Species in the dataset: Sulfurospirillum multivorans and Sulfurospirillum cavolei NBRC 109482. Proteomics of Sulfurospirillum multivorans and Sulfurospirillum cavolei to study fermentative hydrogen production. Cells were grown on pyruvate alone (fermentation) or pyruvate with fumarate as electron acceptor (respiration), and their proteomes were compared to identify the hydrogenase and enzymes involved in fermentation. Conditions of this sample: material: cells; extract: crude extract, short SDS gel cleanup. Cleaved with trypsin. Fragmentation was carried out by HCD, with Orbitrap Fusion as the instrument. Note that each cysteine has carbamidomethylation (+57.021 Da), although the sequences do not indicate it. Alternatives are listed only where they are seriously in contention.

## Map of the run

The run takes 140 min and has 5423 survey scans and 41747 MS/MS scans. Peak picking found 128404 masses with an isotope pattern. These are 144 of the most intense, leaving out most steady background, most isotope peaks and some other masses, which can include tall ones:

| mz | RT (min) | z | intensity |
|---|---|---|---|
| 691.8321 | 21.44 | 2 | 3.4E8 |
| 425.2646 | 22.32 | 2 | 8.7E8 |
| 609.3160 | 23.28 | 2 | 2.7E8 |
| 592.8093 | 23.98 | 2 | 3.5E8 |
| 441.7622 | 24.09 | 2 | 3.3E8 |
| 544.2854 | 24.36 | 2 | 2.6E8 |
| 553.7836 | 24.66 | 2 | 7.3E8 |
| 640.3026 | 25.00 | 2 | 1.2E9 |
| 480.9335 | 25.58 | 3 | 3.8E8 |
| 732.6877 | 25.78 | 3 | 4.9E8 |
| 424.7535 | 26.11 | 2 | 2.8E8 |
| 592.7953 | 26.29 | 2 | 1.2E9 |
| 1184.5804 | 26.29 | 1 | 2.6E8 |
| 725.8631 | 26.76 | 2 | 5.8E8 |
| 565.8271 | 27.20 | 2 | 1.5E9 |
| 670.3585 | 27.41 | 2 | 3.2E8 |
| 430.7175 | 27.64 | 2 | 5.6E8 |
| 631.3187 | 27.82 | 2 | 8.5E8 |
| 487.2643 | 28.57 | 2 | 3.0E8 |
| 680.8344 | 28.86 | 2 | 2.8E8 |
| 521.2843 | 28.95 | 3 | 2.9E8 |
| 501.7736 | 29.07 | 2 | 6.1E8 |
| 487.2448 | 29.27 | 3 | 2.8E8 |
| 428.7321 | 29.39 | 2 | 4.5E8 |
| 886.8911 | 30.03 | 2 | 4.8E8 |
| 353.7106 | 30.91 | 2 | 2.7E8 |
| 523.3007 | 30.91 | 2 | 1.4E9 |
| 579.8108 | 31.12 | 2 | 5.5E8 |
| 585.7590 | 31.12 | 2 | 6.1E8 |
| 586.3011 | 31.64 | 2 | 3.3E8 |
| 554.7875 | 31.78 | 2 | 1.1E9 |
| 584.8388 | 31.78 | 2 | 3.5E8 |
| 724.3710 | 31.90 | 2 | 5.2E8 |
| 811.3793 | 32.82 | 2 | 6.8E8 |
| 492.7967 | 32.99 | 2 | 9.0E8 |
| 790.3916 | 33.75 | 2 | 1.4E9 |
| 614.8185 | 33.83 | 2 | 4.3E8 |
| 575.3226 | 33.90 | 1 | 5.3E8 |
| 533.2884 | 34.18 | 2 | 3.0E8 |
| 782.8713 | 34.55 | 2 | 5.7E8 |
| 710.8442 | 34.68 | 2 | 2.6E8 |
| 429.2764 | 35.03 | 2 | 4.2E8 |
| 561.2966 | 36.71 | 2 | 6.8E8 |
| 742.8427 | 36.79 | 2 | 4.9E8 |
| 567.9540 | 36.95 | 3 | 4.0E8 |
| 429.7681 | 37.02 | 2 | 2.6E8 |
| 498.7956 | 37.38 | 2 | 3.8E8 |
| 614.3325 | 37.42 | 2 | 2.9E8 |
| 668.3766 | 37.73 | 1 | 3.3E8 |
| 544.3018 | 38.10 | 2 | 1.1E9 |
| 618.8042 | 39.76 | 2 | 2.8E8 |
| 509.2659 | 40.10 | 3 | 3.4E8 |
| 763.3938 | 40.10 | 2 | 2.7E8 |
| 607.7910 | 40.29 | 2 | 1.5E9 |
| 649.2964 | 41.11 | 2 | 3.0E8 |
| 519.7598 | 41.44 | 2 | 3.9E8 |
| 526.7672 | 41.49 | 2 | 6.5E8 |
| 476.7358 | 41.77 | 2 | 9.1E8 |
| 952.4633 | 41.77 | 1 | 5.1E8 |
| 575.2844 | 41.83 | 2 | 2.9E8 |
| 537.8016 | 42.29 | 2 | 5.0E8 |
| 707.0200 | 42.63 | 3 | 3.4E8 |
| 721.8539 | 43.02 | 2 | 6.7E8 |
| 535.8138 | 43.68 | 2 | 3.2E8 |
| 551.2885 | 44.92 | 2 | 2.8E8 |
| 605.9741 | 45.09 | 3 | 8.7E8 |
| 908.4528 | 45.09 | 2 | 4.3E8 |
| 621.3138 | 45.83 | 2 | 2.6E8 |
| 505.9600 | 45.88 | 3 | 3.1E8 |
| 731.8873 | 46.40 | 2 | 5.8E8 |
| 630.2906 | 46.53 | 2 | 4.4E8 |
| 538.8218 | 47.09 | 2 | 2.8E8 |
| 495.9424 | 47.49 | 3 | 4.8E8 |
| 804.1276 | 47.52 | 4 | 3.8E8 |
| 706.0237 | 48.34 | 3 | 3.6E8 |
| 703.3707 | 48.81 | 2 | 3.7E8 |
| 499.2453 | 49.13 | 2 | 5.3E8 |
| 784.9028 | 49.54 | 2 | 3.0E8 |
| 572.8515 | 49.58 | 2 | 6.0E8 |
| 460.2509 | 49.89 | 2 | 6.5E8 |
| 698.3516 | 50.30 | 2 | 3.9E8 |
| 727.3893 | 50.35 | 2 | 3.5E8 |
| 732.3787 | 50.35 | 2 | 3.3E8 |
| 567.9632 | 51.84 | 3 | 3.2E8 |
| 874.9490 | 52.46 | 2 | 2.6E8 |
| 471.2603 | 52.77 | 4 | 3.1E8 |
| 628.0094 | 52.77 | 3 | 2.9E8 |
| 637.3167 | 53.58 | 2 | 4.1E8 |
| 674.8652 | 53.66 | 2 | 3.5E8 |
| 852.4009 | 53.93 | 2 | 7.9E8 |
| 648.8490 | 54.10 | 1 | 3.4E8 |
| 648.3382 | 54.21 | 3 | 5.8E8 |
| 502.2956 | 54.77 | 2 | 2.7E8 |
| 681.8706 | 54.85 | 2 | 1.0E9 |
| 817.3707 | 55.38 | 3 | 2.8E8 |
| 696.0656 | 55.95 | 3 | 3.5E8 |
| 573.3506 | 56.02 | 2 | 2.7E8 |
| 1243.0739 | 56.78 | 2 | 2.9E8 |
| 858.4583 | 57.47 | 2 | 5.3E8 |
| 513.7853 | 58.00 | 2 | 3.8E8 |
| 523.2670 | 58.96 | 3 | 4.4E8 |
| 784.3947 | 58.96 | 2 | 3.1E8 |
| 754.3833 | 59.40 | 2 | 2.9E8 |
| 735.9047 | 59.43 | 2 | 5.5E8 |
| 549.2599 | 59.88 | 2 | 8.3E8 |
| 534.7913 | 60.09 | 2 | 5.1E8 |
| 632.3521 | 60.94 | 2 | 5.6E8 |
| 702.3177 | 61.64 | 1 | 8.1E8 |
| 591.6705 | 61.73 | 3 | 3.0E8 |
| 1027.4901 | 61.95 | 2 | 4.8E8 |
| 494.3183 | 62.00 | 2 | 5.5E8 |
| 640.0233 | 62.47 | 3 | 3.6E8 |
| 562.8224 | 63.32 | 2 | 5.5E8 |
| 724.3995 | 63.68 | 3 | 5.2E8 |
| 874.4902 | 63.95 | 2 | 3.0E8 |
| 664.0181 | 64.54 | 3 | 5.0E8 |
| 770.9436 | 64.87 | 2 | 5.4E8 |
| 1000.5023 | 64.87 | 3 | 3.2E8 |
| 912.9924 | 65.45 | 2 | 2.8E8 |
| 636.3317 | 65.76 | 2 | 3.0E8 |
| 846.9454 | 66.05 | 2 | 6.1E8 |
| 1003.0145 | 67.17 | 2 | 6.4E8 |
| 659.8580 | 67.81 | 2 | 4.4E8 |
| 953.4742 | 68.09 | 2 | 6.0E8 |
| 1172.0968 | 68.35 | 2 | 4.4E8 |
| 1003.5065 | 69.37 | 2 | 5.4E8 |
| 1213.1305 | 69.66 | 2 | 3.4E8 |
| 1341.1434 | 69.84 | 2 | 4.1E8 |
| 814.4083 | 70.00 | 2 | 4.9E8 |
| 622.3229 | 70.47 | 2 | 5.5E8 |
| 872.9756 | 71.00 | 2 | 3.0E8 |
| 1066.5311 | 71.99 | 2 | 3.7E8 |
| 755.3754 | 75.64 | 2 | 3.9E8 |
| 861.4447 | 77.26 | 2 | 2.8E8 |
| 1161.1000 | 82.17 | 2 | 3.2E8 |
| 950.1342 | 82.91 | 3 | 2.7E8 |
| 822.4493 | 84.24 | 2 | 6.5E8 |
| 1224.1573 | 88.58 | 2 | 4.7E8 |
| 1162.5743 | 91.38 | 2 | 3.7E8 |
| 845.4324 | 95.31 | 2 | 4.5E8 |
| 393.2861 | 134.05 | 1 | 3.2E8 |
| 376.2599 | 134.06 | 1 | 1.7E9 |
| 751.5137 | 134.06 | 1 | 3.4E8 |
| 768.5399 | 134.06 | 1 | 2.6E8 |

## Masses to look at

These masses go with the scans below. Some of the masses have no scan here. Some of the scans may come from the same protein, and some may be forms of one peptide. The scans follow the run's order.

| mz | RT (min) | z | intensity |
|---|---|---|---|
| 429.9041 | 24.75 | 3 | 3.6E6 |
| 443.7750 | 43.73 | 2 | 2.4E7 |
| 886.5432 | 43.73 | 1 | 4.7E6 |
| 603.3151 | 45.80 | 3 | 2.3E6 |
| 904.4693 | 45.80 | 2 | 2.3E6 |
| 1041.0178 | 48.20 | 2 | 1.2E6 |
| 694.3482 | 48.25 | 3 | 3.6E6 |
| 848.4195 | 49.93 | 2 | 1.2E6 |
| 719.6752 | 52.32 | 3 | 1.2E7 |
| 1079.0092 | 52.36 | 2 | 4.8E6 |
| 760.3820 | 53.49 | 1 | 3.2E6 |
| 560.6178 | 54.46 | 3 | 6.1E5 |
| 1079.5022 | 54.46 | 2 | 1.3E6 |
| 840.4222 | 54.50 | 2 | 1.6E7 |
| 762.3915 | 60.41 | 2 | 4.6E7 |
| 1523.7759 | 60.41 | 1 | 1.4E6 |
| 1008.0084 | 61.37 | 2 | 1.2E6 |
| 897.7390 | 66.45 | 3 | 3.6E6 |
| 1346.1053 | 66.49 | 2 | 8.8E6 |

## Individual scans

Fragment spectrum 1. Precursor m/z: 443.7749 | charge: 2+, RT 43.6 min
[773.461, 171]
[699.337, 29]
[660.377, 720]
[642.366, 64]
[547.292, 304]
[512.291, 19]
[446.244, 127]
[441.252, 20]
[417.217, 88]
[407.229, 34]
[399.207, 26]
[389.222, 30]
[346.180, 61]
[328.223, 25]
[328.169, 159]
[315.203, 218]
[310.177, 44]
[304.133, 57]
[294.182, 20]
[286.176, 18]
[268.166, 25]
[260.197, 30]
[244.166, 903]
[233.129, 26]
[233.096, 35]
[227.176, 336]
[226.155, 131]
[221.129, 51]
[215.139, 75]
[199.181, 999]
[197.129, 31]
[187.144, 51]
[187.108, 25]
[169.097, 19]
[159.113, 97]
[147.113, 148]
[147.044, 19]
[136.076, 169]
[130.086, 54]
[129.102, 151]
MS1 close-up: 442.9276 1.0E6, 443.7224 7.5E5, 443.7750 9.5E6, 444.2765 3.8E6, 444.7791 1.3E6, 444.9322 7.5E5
Putative peptide: LLLTMAPK
P(correct): 0.99
Annotation:
[773.461, 171] y7
[699.337, 29] n/a
[660.377, 720] y6
[642.366, 64] y6-H2O
[547.292, 304] y5
[512.291, 19] n/a
[446.244, 127] y4
[441.252, 20] n/a
[417.217, 88] internal LTMA
[407.229, 34] n/a
[399.207, 26] n/a
[389.222, 30] n/a
[346.180, 61] internal LTM
[328.223, 25] internal LLT
[328.169, 159] internal LTM-H2O
[315.203, 218] y3
[310.177, 44] n/a
[304.133, 57] internal TMA
[294.182, 20] n/a
[286.176, 18] n/a
[268.166, 25] n/a
[260.197, 30] n/a
[244.166, 903] y2
[233.129, 26] n/a
[233.096, 35] internal TM
[227.176, 336] b2
[226.155, 131] y2-H2O
[221.129, 51] n/a
[215.139, 75] internal LT
[199.181, 999] a2
[197.129, 31] internal LT-H2O
[187.144, 51] internal LT-CO
[187.108, 25] n/a
[169.097, 19] internal AP
[159.113, 97] n/a
[147.113, 148] y1
[147.044, 19] n/a
[136.076, 169] n/a
[130.086, 54] y1-NH3
[129.102, 151] y1-H2O

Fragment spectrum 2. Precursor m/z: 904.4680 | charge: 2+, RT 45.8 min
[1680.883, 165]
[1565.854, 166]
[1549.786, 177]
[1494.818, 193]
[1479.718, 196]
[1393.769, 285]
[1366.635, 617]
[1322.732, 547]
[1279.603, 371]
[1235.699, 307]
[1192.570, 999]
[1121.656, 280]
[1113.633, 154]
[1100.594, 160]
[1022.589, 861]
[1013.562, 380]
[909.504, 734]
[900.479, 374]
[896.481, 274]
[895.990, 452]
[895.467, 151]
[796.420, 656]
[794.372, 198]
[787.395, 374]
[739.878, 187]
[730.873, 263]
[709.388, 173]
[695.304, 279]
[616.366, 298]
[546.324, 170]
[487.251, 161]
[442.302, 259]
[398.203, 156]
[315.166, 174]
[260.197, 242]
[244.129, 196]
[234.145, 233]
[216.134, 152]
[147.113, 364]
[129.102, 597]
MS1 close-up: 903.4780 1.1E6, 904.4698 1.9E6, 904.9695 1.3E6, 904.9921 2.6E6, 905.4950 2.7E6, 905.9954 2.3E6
Putative peptide: KSIISSPGMIVCSDVSK
P(correct): 0.99
Annotation:
[1680.883, 165] n/a
[1565.854, 166] n/a
[1549.786, 177] n/a
[1494.818, 193] n/a
[1479.718, 196] y14
[1393.769, 285] n/a
[1366.635, 617] y13
[1322.732, 547] n/a
[1279.603, 371] y12
[1235.699, 307] n/a
[1192.570, 999] y11
[1121.656, 280] n/a
[1113.633, 154] b11
[1100.594, 160] n/a
[1022.589, 861] n/a
[1013.562, 380] n/a
[909.504, 734] n/a
[900.479, 374] n/a
[896.481, 274] n/a
[895.990, 452] n/a
[895.467, 151] p-H2O(2+)
[796.420, 656] n/a
[794.372, 198] y7
[787.395, 374] n/a
[739.878, 187] n/a
[730.873, 263] n/a
[709.388, 173] n/a
[695.304, 279] y6
[616.366, 298] b6
[546.324, 170] n/a
[487.251, 161] n/a
[442.302, 259] b4
[398.203, 156] n/a
[315.166, 174] n/a
[260.197, 242] n/a
[244.129, 196] n/a
[234.145, 233] y2
[216.134, 152] b2
[147.113, 364] y1
[129.102, 597] y1-H2O

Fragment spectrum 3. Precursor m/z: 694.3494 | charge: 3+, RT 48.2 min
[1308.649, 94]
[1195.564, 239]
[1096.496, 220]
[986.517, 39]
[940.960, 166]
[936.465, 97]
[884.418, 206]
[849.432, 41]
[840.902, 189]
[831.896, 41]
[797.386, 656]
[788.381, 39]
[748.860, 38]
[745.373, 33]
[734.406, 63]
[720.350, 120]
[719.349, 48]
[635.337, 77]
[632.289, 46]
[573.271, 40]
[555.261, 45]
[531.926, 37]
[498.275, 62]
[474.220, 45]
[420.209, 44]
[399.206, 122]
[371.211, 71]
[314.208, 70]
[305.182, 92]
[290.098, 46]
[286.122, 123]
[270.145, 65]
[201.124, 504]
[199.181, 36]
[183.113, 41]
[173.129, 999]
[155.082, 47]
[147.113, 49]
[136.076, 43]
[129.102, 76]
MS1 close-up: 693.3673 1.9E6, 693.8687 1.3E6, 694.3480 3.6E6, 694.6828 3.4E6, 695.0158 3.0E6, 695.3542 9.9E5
Putative peptide: SIISSPGMIVCSDVSKDGTK
P(correct): 0.99
Annotation:
[1308.649, 94] y12
[1195.564, 239] y11
[1096.496, 220] y10
[986.517, 39] n/a
[940.960, 166] y18(2+)
[936.465, 97] y9
[884.418, 206] y17(2+)
[849.432, 41] y8
[840.902, 189] y16(2+)
[831.896, 41] y16-H2O(2+)
[797.386, 656] y15(2+)
[788.381, 39] y15-H2O(2+)
[748.860, 38] y14(2+)
[745.373, 33] n/a
[734.406, 63] y7
[720.350, 120] y13(2+)
[719.349, 48] n/a
[635.337, 77] y6
[632.289, 46] n/a
[573.271, 40] n/a
[555.261, 45] n/a
[531.926, 37] n/a
[498.275, 62] internal PGMIV
[474.220, 45] n/a
[420.209, 44] y4
[399.206, 122] internal PGMI
[371.211, 71] n/a
[314.208, 70] b3
[305.182, 92] y3
[290.098, 46] n/a
[286.122, 123] internal PGM
[270.145, 65] n/a
[201.124, 504] b2
[199.181, 36] n/a
[183.113, 41] b2-H2O
[173.129, 999] a2
[155.082, 47] internal PG
[147.113, 49] y1
[136.076, 43] n/a
[129.102, 76] y1-H2O

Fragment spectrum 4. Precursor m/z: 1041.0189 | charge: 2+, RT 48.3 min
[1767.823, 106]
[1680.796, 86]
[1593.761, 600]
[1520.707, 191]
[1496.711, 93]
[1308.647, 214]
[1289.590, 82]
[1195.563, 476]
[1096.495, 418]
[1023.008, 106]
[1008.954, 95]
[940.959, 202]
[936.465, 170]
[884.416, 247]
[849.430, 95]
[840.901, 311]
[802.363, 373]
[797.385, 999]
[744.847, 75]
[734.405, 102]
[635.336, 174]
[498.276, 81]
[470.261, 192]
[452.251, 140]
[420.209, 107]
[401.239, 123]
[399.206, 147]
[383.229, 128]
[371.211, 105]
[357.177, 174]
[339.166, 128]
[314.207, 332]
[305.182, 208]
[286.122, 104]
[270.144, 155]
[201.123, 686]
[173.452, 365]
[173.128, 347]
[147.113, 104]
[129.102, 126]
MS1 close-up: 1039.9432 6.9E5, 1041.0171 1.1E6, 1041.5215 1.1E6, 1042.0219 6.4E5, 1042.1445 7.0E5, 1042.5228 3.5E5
Same neutral mass as scan 3, at another charge and at about the same time. Shared peaks include that scan's y9, y10, y11, y12, y15(2+), y16(2+), y17(2+) and y18(2+).
Putative peptide: SIISSPGMIVCSDVSKDGTK
P(correct): 0.99
Annotation:
[1767.823, 106] y17
[1680.796, 86] y16
[1593.761, 600] y15
[1520.707, 191] n/a
[1496.711, 93] y14
[1308.647, 214] y12
[1289.590, 82] n/a
[1195.563, 476] y11
[1096.495, 418] y10
[1023.008, 106] n/a
[1008.954, 95] n/a
[940.959, 202] y18(2+)
[936.465, 170] y9
[884.416, 247] y17(2+)
[849.430, 95] y8
[840.901, 311] y16(2+)
[802.363, 373] n/a
[797.385, 999] y15(2+)
[744.847, 75] n/a
[734.405, 102] y7
[635.336, 174] y6
[498.276, 81] internal PGMIV
[470.261, 192] b5-H2O
[452.251, 140] n/a
[420.209, 107] y4
[401.239, 123] b4
[399.206, 147] internal PGMI
[383.229, 128] b4-H2O
[371.211, 105] n/a
[357.177, 174] n/a
[339.166, 128] n/a
[314.207, 332] b3
[305.182, 208] y3
[286.122, 104] internal PGM
[270.144, 155] n/a
[201.123, 686] b2
[173.452, 365] n/a
[173.128, 347] a2
[147.113, 104] y1
[129.102, 126] y1-H2O

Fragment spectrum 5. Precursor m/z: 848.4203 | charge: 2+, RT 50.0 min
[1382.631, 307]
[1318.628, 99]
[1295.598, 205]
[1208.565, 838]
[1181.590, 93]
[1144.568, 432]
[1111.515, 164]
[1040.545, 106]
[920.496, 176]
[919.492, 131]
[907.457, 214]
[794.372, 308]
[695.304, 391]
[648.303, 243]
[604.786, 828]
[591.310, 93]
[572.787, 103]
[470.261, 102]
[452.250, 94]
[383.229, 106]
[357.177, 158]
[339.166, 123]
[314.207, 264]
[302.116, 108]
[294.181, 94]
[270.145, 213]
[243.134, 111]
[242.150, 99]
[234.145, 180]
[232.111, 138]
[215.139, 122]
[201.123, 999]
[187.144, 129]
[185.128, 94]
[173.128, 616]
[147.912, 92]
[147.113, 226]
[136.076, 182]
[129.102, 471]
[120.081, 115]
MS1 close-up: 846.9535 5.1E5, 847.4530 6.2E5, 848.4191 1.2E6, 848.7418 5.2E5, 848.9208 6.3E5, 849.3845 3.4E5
Compared with scan 2, this peptide measures about 112.10 Da lighter. The peaks in common include that scan's y1, y2, y6 and y7.
Putative peptide: SIISSPGM(+15.99)IVCSDVSK
P(correct): 0.99
Annotation:
[1382.631, 307] y13
[1318.628, 99] y13-CH4SO
[1295.598, 205] y12
[1208.565, 838] y11
[1181.590, 93] n/a
[1144.568, 432] y11-CH4SO
[1111.515, 164] y10
[1040.545, 106] n/a
[920.496, 176] n/a
[919.492, 131] n/a
[907.457, 214] y8
[794.372, 308] y7
[695.304, 391] y6
[648.303, 243] y12(2+)
[604.786, 828] y11(2+)
[591.310, 93] n/a
[572.787, 103] y11-CH4SO(2+)
[470.261, 102] b5-H2O
[452.250, 94] n/a
[383.229, 106] b4-H2O
[357.177, 158] n/a
[339.166, 123] n/a
[314.207, 264] b3
[302.116, 108] internal PGM(+15.99)
[294.181, 94] n/a
[270.145, 213] n/a
[243.134, 111] n/a
[242.150, 99] n/a
[234.145, 180] y2
[232.111, 138] n/a
[215.139, 122] n/a
[201.123, 999] b2
[187.144, 129] n/a
[185.128, 94] n/a
[173.128, 616] a2
[147.912, 92] n/a
[147.113, 226] y1
[136.076, 182] n/a
[129.102, 471] y1-H2O
[120.081, 115] n/a

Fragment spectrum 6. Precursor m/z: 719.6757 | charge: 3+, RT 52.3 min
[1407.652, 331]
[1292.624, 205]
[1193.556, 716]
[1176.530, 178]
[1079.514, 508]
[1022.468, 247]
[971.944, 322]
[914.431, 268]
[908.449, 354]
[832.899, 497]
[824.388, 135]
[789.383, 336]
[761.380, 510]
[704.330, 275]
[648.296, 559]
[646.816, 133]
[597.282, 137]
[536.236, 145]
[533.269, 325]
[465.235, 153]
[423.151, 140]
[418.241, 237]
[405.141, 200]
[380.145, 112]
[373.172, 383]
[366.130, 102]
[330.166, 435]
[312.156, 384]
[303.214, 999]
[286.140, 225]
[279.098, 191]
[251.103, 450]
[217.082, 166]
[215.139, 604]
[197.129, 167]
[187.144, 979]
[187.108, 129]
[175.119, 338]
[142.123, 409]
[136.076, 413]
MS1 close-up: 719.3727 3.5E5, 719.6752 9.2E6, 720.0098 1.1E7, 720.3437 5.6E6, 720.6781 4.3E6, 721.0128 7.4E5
Putative peptide: ITDYSGIDVNGNFIDDDKR
P(correct): 0.99
Annotation:
[1407.652, 331] y12
[1292.624, 205] y11
[1193.556, 716] y10
[1176.530, 178] y10-NH3
[1079.514, 508] y9
[1022.468, 247] y18(2+)
[971.944, 322] y17(2+)
[914.431, 268] y16(2+)
[908.449, 354] y7
[832.899, 497] y15(2+)
[824.388, 135] y15-NH3(2+)
[789.383, 336] y14(2+)
[761.380, 510] y6
[704.330, 275] y12(2+)
[648.296, 559] y5
[646.816, 133] y11(2+)
[597.282, 137] y10(2+)
[536.236, 145] n/a
[533.269, 325] y4
[465.235, 153] n/a
[423.151, 140] internal DYSG
[418.241, 237] y3
[405.141, 200] n/a
[380.145, 112] internal TDY
[373.172, 383] internal SGID
[366.130, 102] internal DYS
[330.166, 435] b3
[312.156, 384] b3-H2O
[303.214, 999] y2
[286.140, 225] internal GID
[279.098, 191] internal DY
[251.103, 450] internal YS
[217.082, 166] internal TD
[215.139, 604] b2
[197.129, 167] b2-H2O
[187.144, 979] a2
[187.108, 129] n/a
[175.119, 338] y1
[142.123, 409] n/a
[136.076, 413] Imm-Y

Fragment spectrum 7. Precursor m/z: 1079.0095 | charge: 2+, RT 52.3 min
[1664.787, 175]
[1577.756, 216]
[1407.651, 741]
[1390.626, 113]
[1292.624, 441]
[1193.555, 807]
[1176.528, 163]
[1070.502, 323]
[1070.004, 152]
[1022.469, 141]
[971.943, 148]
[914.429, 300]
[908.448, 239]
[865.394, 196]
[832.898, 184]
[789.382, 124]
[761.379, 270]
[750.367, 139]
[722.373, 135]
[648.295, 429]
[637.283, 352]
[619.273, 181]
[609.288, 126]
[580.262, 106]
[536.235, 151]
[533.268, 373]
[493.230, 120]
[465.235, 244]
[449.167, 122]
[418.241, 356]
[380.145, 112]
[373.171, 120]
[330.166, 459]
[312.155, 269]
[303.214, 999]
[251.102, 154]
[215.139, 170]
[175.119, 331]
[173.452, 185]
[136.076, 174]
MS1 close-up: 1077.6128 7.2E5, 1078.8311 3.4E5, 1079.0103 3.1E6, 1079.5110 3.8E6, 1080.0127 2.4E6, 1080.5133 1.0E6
Same neutral mass as scan 6, at another charge and at about the same time. Shared peaks include scan 6's y10, y11, y12, y14(2+), y15(2+), y16(2+), y17(2+) and y18(2+).
Putative peptide: ITDYSGIDVNGNFIDDDKR
P(correct): 0.99
Annotation:
[1664.787, 175] y15
[1577.756, 216] y14
[1407.651, 741] y12
[1390.626, 113] y12-NH3
[1292.624, 441] y11
[1193.555, 807] y10
[1176.528, 163] y10-NH3
[1070.502, 323] p-NH3(2+)
[1070.004, 152] p-H2O(2+)
[1022.469, 141] y18(2+)
[971.943, 148] y17(2+)
[914.429, 300] y16(2+)
[908.448, 239] y7
[865.394, 196] b8
[832.898, 184] y15(2+)
[789.382, 124] y14(2+)
[761.379, 270] y6
[750.367, 139] b7
[722.373, 135] a7
[648.295, 429] y5
[637.283, 352] b6
[619.273, 181] b6-H2O
[609.288, 126] a6
[580.262, 106] b5
[536.235, 151] n/a
[533.268, 373] y4
[493.230, 120] b4
[465.235, 244] a4
[449.167, 122] n/a
[418.241, 356] y3
[380.145, 112] internal TDY
[373.171, 120] internal SGID
[330.166, 459] b3
[312.155, 269] b3-H2O
[303.214, 999] y2
[251.102, 154] internal YS
[215.139, 170] b2
[175.119, 331] y1
[173.452, 185] n/a
[136.076, 174] Imm-Y

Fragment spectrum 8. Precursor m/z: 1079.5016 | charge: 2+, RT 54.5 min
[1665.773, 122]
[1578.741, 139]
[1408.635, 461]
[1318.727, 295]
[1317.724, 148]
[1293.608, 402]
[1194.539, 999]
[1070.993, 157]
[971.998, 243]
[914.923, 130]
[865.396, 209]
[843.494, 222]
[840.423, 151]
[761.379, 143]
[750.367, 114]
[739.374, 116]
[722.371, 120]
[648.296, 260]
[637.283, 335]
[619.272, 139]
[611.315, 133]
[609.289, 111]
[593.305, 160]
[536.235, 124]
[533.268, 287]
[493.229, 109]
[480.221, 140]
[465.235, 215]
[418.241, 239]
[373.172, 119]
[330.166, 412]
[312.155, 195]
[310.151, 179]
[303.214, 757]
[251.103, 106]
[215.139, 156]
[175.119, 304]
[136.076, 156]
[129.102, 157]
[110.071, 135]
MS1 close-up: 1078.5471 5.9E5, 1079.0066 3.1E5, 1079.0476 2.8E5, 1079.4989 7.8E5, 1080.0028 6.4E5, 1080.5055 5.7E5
Relative to scan 6, the neutral mass is about 0.98 Da heavier. Shared peaks include that scan's b2, b3, y1, y2, y3, y4, y5 and y6. Shifted by that mass, divided by the ion's charge: scan 6's y10 to 1194.539, y11 to 1293.608, y12 to 1408.635, y16(2+) to 914.923.
Putative peptide: ITDYSGIDVN(+0.98)GNFIDDDKR
P(correct): 0.75
Other candidates: ITDYSGIDVNGN(+0.98)FIDDDKR (0.15)
The peaks do not settle the modification site.
Annotation, taking the likeliest candidate:
[1665.773, 122] y15
[1578.741, 139] y14
[1408.635, 461] y12
[1318.727, 295] n/a
[1317.724, 148] n/a
[1293.608, 402] y11
[1194.539, 999] y10
[1070.993, 157] p-NH3(2+)
[971.998, 243] n/a
[914.923, 130] y16(2+)
[865.396, 209] b8
[843.494, 222] n/a
[840.423, 151] n/a
[761.379, 143] y6
[750.367, 114] b7
[739.374, 116] n/a
[722.371, 120] a7
[648.296, 260] y5
[637.283, 335] b6
[619.272, 139] b6-H2O
[611.315, 133] n/a
[609.289, 111] a6
[593.305, 160] n/a
[536.235, 124] n/a
[533.268, 287] y4
[493.229, 109] b4
[480.221, 140] n/a
[465.235, 215] a4
[418.241, 239] y3
[373.172, 119] internal SGID
[330.166, 412] b3
[312.155, 195] b3-H2O
[310.151, 179] n/a
[303.214, 757] y2
[251.103, 106] internal YS
[215.139, 156] b2
[175.119, 304] y1
[136.076, 156] Imm-Y
[129.102, 157] n/a
[110.071, 135] n/a

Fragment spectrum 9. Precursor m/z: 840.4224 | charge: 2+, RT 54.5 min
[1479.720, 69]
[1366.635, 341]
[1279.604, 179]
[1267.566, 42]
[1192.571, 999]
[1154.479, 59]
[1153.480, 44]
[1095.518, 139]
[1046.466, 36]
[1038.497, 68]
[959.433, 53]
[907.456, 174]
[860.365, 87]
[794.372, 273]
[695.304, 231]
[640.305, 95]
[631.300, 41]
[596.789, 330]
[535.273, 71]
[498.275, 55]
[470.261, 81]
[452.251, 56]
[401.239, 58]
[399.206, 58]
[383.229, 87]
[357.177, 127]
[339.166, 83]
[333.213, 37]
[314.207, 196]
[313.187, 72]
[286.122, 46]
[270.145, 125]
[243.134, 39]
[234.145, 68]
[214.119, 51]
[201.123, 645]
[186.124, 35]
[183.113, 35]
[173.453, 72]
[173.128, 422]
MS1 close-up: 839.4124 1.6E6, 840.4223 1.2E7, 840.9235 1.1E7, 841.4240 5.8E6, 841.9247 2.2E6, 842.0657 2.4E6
Relative to scan 5, the neutral mass is about 16.00 Da lighter. The peaks in common include that scan's b2, b3, y2, y6, y7 and y8. Shifted by that mass, divided by the ion's charge: that scan's y10 to 1095.518, y11 to 1192.571, y11(2+) to 596.789, y12 to 1279.604, y12(2+) to 640.305.
Putative peptide: SIISSPGMIVCSDVSK
P(correct): 0.99
Annotation:
[1479.720, 69] y14
[1366.635, 341] y13
[1279.604, 179] y12
[1267.566, 42] n/a
[1192.571, 999] y11
[1154.479, 59] n/a
[1153.480, 44] n/a
[1095.518, 139] y10
[1046.466, 36] n/a
[1038.497, 68] y9
[959.433, 53] n/a
[907.456, 174] y8
[860.365, 87] n/a
[794.372, 273] y7
[695.304, 231] y6
[640.305, 95] y12(2+)
[631.300, 41] y12-H2O(2+)
[596.789, 330] y11(2+)
[535.273, 71] y5
[498.275, 55] internal PGMIV
[470.261, 81] b5-H2O
[452.251, 56] n/a
[401.239, 58] b4
[399.206, 58] internal PGMI
[383.229, 87] b4-H2O
[357.177, 127] n/a
[339.166, 83] n/a
[333.213, 37] y3
[314.207, 196] b3
[313.187, 72] n/a
[286.122, 46] internal PGM
[270.145, 125] n/a
[243.134, 39] n/a
[234.145, 68] y2
[214.119, 51] n/a
[201.123, 645] b2
[186.124, 35] n/a
[183.113, 35] b2-H2O
[173.453, 72] n/a
[173.128, 422] a2

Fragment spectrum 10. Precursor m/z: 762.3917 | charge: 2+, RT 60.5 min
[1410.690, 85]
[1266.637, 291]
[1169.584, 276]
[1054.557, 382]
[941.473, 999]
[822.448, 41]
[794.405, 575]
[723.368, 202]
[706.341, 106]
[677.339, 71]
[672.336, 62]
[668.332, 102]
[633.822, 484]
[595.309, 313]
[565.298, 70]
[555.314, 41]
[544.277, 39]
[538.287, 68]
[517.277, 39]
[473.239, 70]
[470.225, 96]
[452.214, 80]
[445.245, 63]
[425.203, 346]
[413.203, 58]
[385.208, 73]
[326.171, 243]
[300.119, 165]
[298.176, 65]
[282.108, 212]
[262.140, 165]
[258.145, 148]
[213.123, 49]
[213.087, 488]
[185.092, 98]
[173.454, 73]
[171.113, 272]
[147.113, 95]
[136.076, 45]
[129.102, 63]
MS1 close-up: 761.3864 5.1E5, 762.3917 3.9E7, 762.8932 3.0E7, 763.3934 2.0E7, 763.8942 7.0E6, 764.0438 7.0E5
Putative peptide: LGSPDIFAQGIYDK
P(correct): 0.99
Annotation:
[1410.690, 85] y13
[1266.637, 291] y11
[1169.584, 276] y10
[1054.557, 382] y9
[941.473, 999] y8
[822.448, 41] n/a
[794.405, 575] y7
[723.368, 202] y6
[706.341, 106] y6-NH3
[677.339, 71] y12(2+)
[672.336, 62] internal PDIFAQ
[668.332, 102] y12-H2O(2+)
[633.822, 484] y11(2+)
[595.309, 313] y5
[565.298, 70] b6-H2O
[555.314, 41] n/a
[544.277, 39] internal PDIFA
[538.287, 68] y4
[517.277, 39] n/a
[473.239, 70] internal PDIF
[470.225, 96] b5
[452.214, 80] b5-H2O
[445.245, 63] n/a
[425.203, 346] y3
[413.203, 58] internal SPDI
[385.208, 73] n/a
[326.171, 243] internal PDI
[300.119, 165] internal SPD
[298.176, 65] n/a
[282.108, 212] internal SPD-H2O
[262.140, 165] y2
[258.145, 148] b3
[213.123, 49] n/a
[213.087, 488] internal PD
[185.092, 98] internal SP
[173.454, 73] n/a
[171.113, 272] b2
[147.113, 95] y1
[136.076, 45] Imm-Y
[129.102, 63] y1-H2O

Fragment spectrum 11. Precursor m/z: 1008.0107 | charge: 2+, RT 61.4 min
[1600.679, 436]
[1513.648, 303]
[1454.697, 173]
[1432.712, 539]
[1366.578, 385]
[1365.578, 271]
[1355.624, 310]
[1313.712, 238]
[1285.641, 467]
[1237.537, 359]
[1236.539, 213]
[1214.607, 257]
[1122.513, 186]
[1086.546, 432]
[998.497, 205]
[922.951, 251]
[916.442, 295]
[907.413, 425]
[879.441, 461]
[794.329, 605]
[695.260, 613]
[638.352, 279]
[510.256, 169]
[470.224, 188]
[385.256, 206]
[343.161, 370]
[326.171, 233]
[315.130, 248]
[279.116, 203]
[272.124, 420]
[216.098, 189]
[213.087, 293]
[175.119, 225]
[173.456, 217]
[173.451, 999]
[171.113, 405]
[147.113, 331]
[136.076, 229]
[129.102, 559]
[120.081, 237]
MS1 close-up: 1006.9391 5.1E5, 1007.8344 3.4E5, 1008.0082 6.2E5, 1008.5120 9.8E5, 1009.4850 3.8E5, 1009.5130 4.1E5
Compared with scan 10, this peptide measures about 491.24 Da heavier. The peaks in common include that scan's b2, b5 and y1. Moved by the same mass: that scan's y3 to 916.442 (y7 here), y5 to 1086.546 (y9 here), y6 to 1214.607 (y10 here), y7 to 1285.641 (y11 here), y8 to 1432.712 (y12 here).
Putative peptide: LGSPDIFAQGIYDKSFEK
P(correct): 0.99
Annotation:
[1600.679, 436] n/a
[1513.648, 303] n/a
[1454.697, 173] n/a
[1432.712, 539] y12
[1366.578, 385] n/a
[1365.578, 271] n/a
[1355.624, 310] n/a
[1313.712, 238] n/a
[1285.641, 467] y11
[1237.537, 359] n/a
[1236.539, 213] n/a
[1214.607, 257] y10
[1122.513, 186] n/a
[1086.546, 432] y9
[998.497, 205] n/a
[922.951, 251] y16(2+)
[916.442, 295] y7
[907.413, 425] n/a
[879.441, 461] y15(2+)
[794.329, 605] n/a
[695.260, 613] n/a
[638.352, 279] y5
[510.256, 169] y4
[470.224, 188] b5
[385.256, 206] n/a
[343.161, 370] n/a
[326.171, 233] internal PDI
[315.130, 248] n/a
[279.116, 203] n/a
[272.124, 420] n/a
[216.098, 189] n/a
[213.087, 293] n/a
[175.119, 225] n/a
[173.456, 217] n/a
[173.451, 999] n/a
[171.113, 405] b2
[147.113, 331] y1
[136.076, 229] Imm-Y
[129.102, 559] y1-H2O
[120.081, 237] Imm-F
Likely co-fragmented peptide: GVDAASFEDDVIVCECAR (2+), giving y1 = 175.119, b3 = 272.124, b4 = 343.161, y5 = 695.260, y6 = 794.329, y7 = 907.413, y10 = 1236.539, y11 = 1365.578

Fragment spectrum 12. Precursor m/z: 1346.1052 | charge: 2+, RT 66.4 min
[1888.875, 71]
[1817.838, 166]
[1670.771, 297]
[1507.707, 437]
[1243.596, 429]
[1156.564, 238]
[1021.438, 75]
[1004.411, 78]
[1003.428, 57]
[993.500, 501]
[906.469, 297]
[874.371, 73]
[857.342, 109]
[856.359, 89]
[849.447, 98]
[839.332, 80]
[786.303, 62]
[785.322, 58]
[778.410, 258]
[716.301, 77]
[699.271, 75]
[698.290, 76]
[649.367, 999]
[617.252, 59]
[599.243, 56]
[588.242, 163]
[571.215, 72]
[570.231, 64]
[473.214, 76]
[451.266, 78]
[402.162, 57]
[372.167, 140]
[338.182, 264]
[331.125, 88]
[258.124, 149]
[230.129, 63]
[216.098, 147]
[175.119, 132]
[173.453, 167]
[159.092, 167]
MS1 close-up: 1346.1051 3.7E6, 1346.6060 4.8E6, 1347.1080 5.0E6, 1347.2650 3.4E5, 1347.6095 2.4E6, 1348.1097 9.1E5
Putative peptide: WANTDQSAFYYTSYSGAEPTIYR
P(correct): 0.99
Annotation:
[1888.875, 71] y16
[1817.838, 166] y15
[1670.771, 297] y14
[1507.707, 437] y13
[1243.596, 429] y11
[1156.564, 238] y10
[1021.438, 75] b9
[1004.411, 78] b9-NH3
[1003.428, 57] b9-H2O
[993.500, 501] y9
[906.469, 297] y8
[874.371, 73] b8
[857.342, 109] b8-NH3
[856.359, 89] b8-H2O
[849.447, 98] y7
[839.332, 80] n/a
[786.303, 62] b7-NH3
[785.322, 58] b7-H2O
[778.410, 258] y6
[716.301, 77] b6
[699.271, 75] b6-NH3
[698.290, 76] b6-H2O
[649.367, 999] y5
[617.252, 59] n/a
[599.243, 56] n/a
[588.242, 163] b5
[571.215, 72] b5-NH3
[570.231, 64] b5-H2O
[473.214, 76] b4
[451.266, 78] y3
[402.162, 57] internal ANTD
[372.167, 140] b3
[338.182, 264] y2
[331.125, 88] internal NTD
[258.124, 149] b2
[230.129, 63] a2
[216.098, 147] internal NT
[175.119, 132] y1
[173.453, 167] n/a
[159.092, 167] Imm-W

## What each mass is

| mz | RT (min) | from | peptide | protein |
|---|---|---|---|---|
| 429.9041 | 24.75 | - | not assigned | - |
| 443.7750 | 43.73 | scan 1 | LLLTMAPK | Protein TolB (A0AA86AJS5) |
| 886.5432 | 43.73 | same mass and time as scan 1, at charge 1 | LLLTMAPK | Protein TolB (A0AA86AJS5) |
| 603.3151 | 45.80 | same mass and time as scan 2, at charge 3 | KSIISSPGMIVCSDVSK | Protein TolB (A0AA86AJS5) |
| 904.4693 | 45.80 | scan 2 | KSIISSPGMIVCSDVSK | Protein TolB (A0AA86AJS5) |
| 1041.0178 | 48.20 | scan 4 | SIISSPGMIVCSDVSKDGTK | Protein TolB (A0AA86AJS5) |
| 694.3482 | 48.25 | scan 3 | SIISSPGMIVCSDVSKDGTK | Protein TolB (A0AA86AJS5) |
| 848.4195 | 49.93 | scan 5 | SIISSPGM(+15.99)IVCSDVSK | Protein TolB (A0AA86AJS5) |
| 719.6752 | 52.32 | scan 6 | ITDYSGIDVNGNFIDDDKR | Protein TolB (A0AA86AJS5) |
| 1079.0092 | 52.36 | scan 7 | ITDYSGIDVNGNFIDDDKR | Protein TolB (A0AA86AJS5) |
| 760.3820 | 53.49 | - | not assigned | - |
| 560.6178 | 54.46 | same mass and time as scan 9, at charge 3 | SIISSPGMIVCSDVSK | Protein TolB (A0AA86AJS5) |
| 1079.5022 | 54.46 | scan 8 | ITDYSGIDVN(+0.98)GNFIDDDKR (site uncertain) | Protein TolB (A0AA86AJS5) |
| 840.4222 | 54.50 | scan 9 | SIISSPGMIVCSDVSK | Protein TolB (A0AA86AJS5) |
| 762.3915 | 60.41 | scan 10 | LGSPDIFAQGIYDK | Protein TolB (A0AA86AJS5) |
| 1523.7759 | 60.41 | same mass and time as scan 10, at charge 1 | LGSPDIFAQGIYDK | Protein TolB (A0AA86AJS5) |
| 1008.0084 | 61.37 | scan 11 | LGSPDIFAQGIYDKSFEK | Protein TolB (A0AA86AJS5) |
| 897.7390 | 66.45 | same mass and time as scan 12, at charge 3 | WANTDQSAFYYTSYSGAEPTIYR | Protein TolB (A0AA86AJS5) |
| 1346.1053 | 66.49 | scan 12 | WANTDQSAFYYTSYSGAEPTIYR | Protein TolB (A0AA86AJS5) |

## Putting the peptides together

- Scans 1, 2, 3, 4, 5, 6, 7, 8, 9, 10, 11 and 12: 8 peptides of Protein TolB (SMUL_0692, A0AA86AJS5). These scans cover residues 198-220, 229-257, 275-293 and 301-318 of its 422 residues.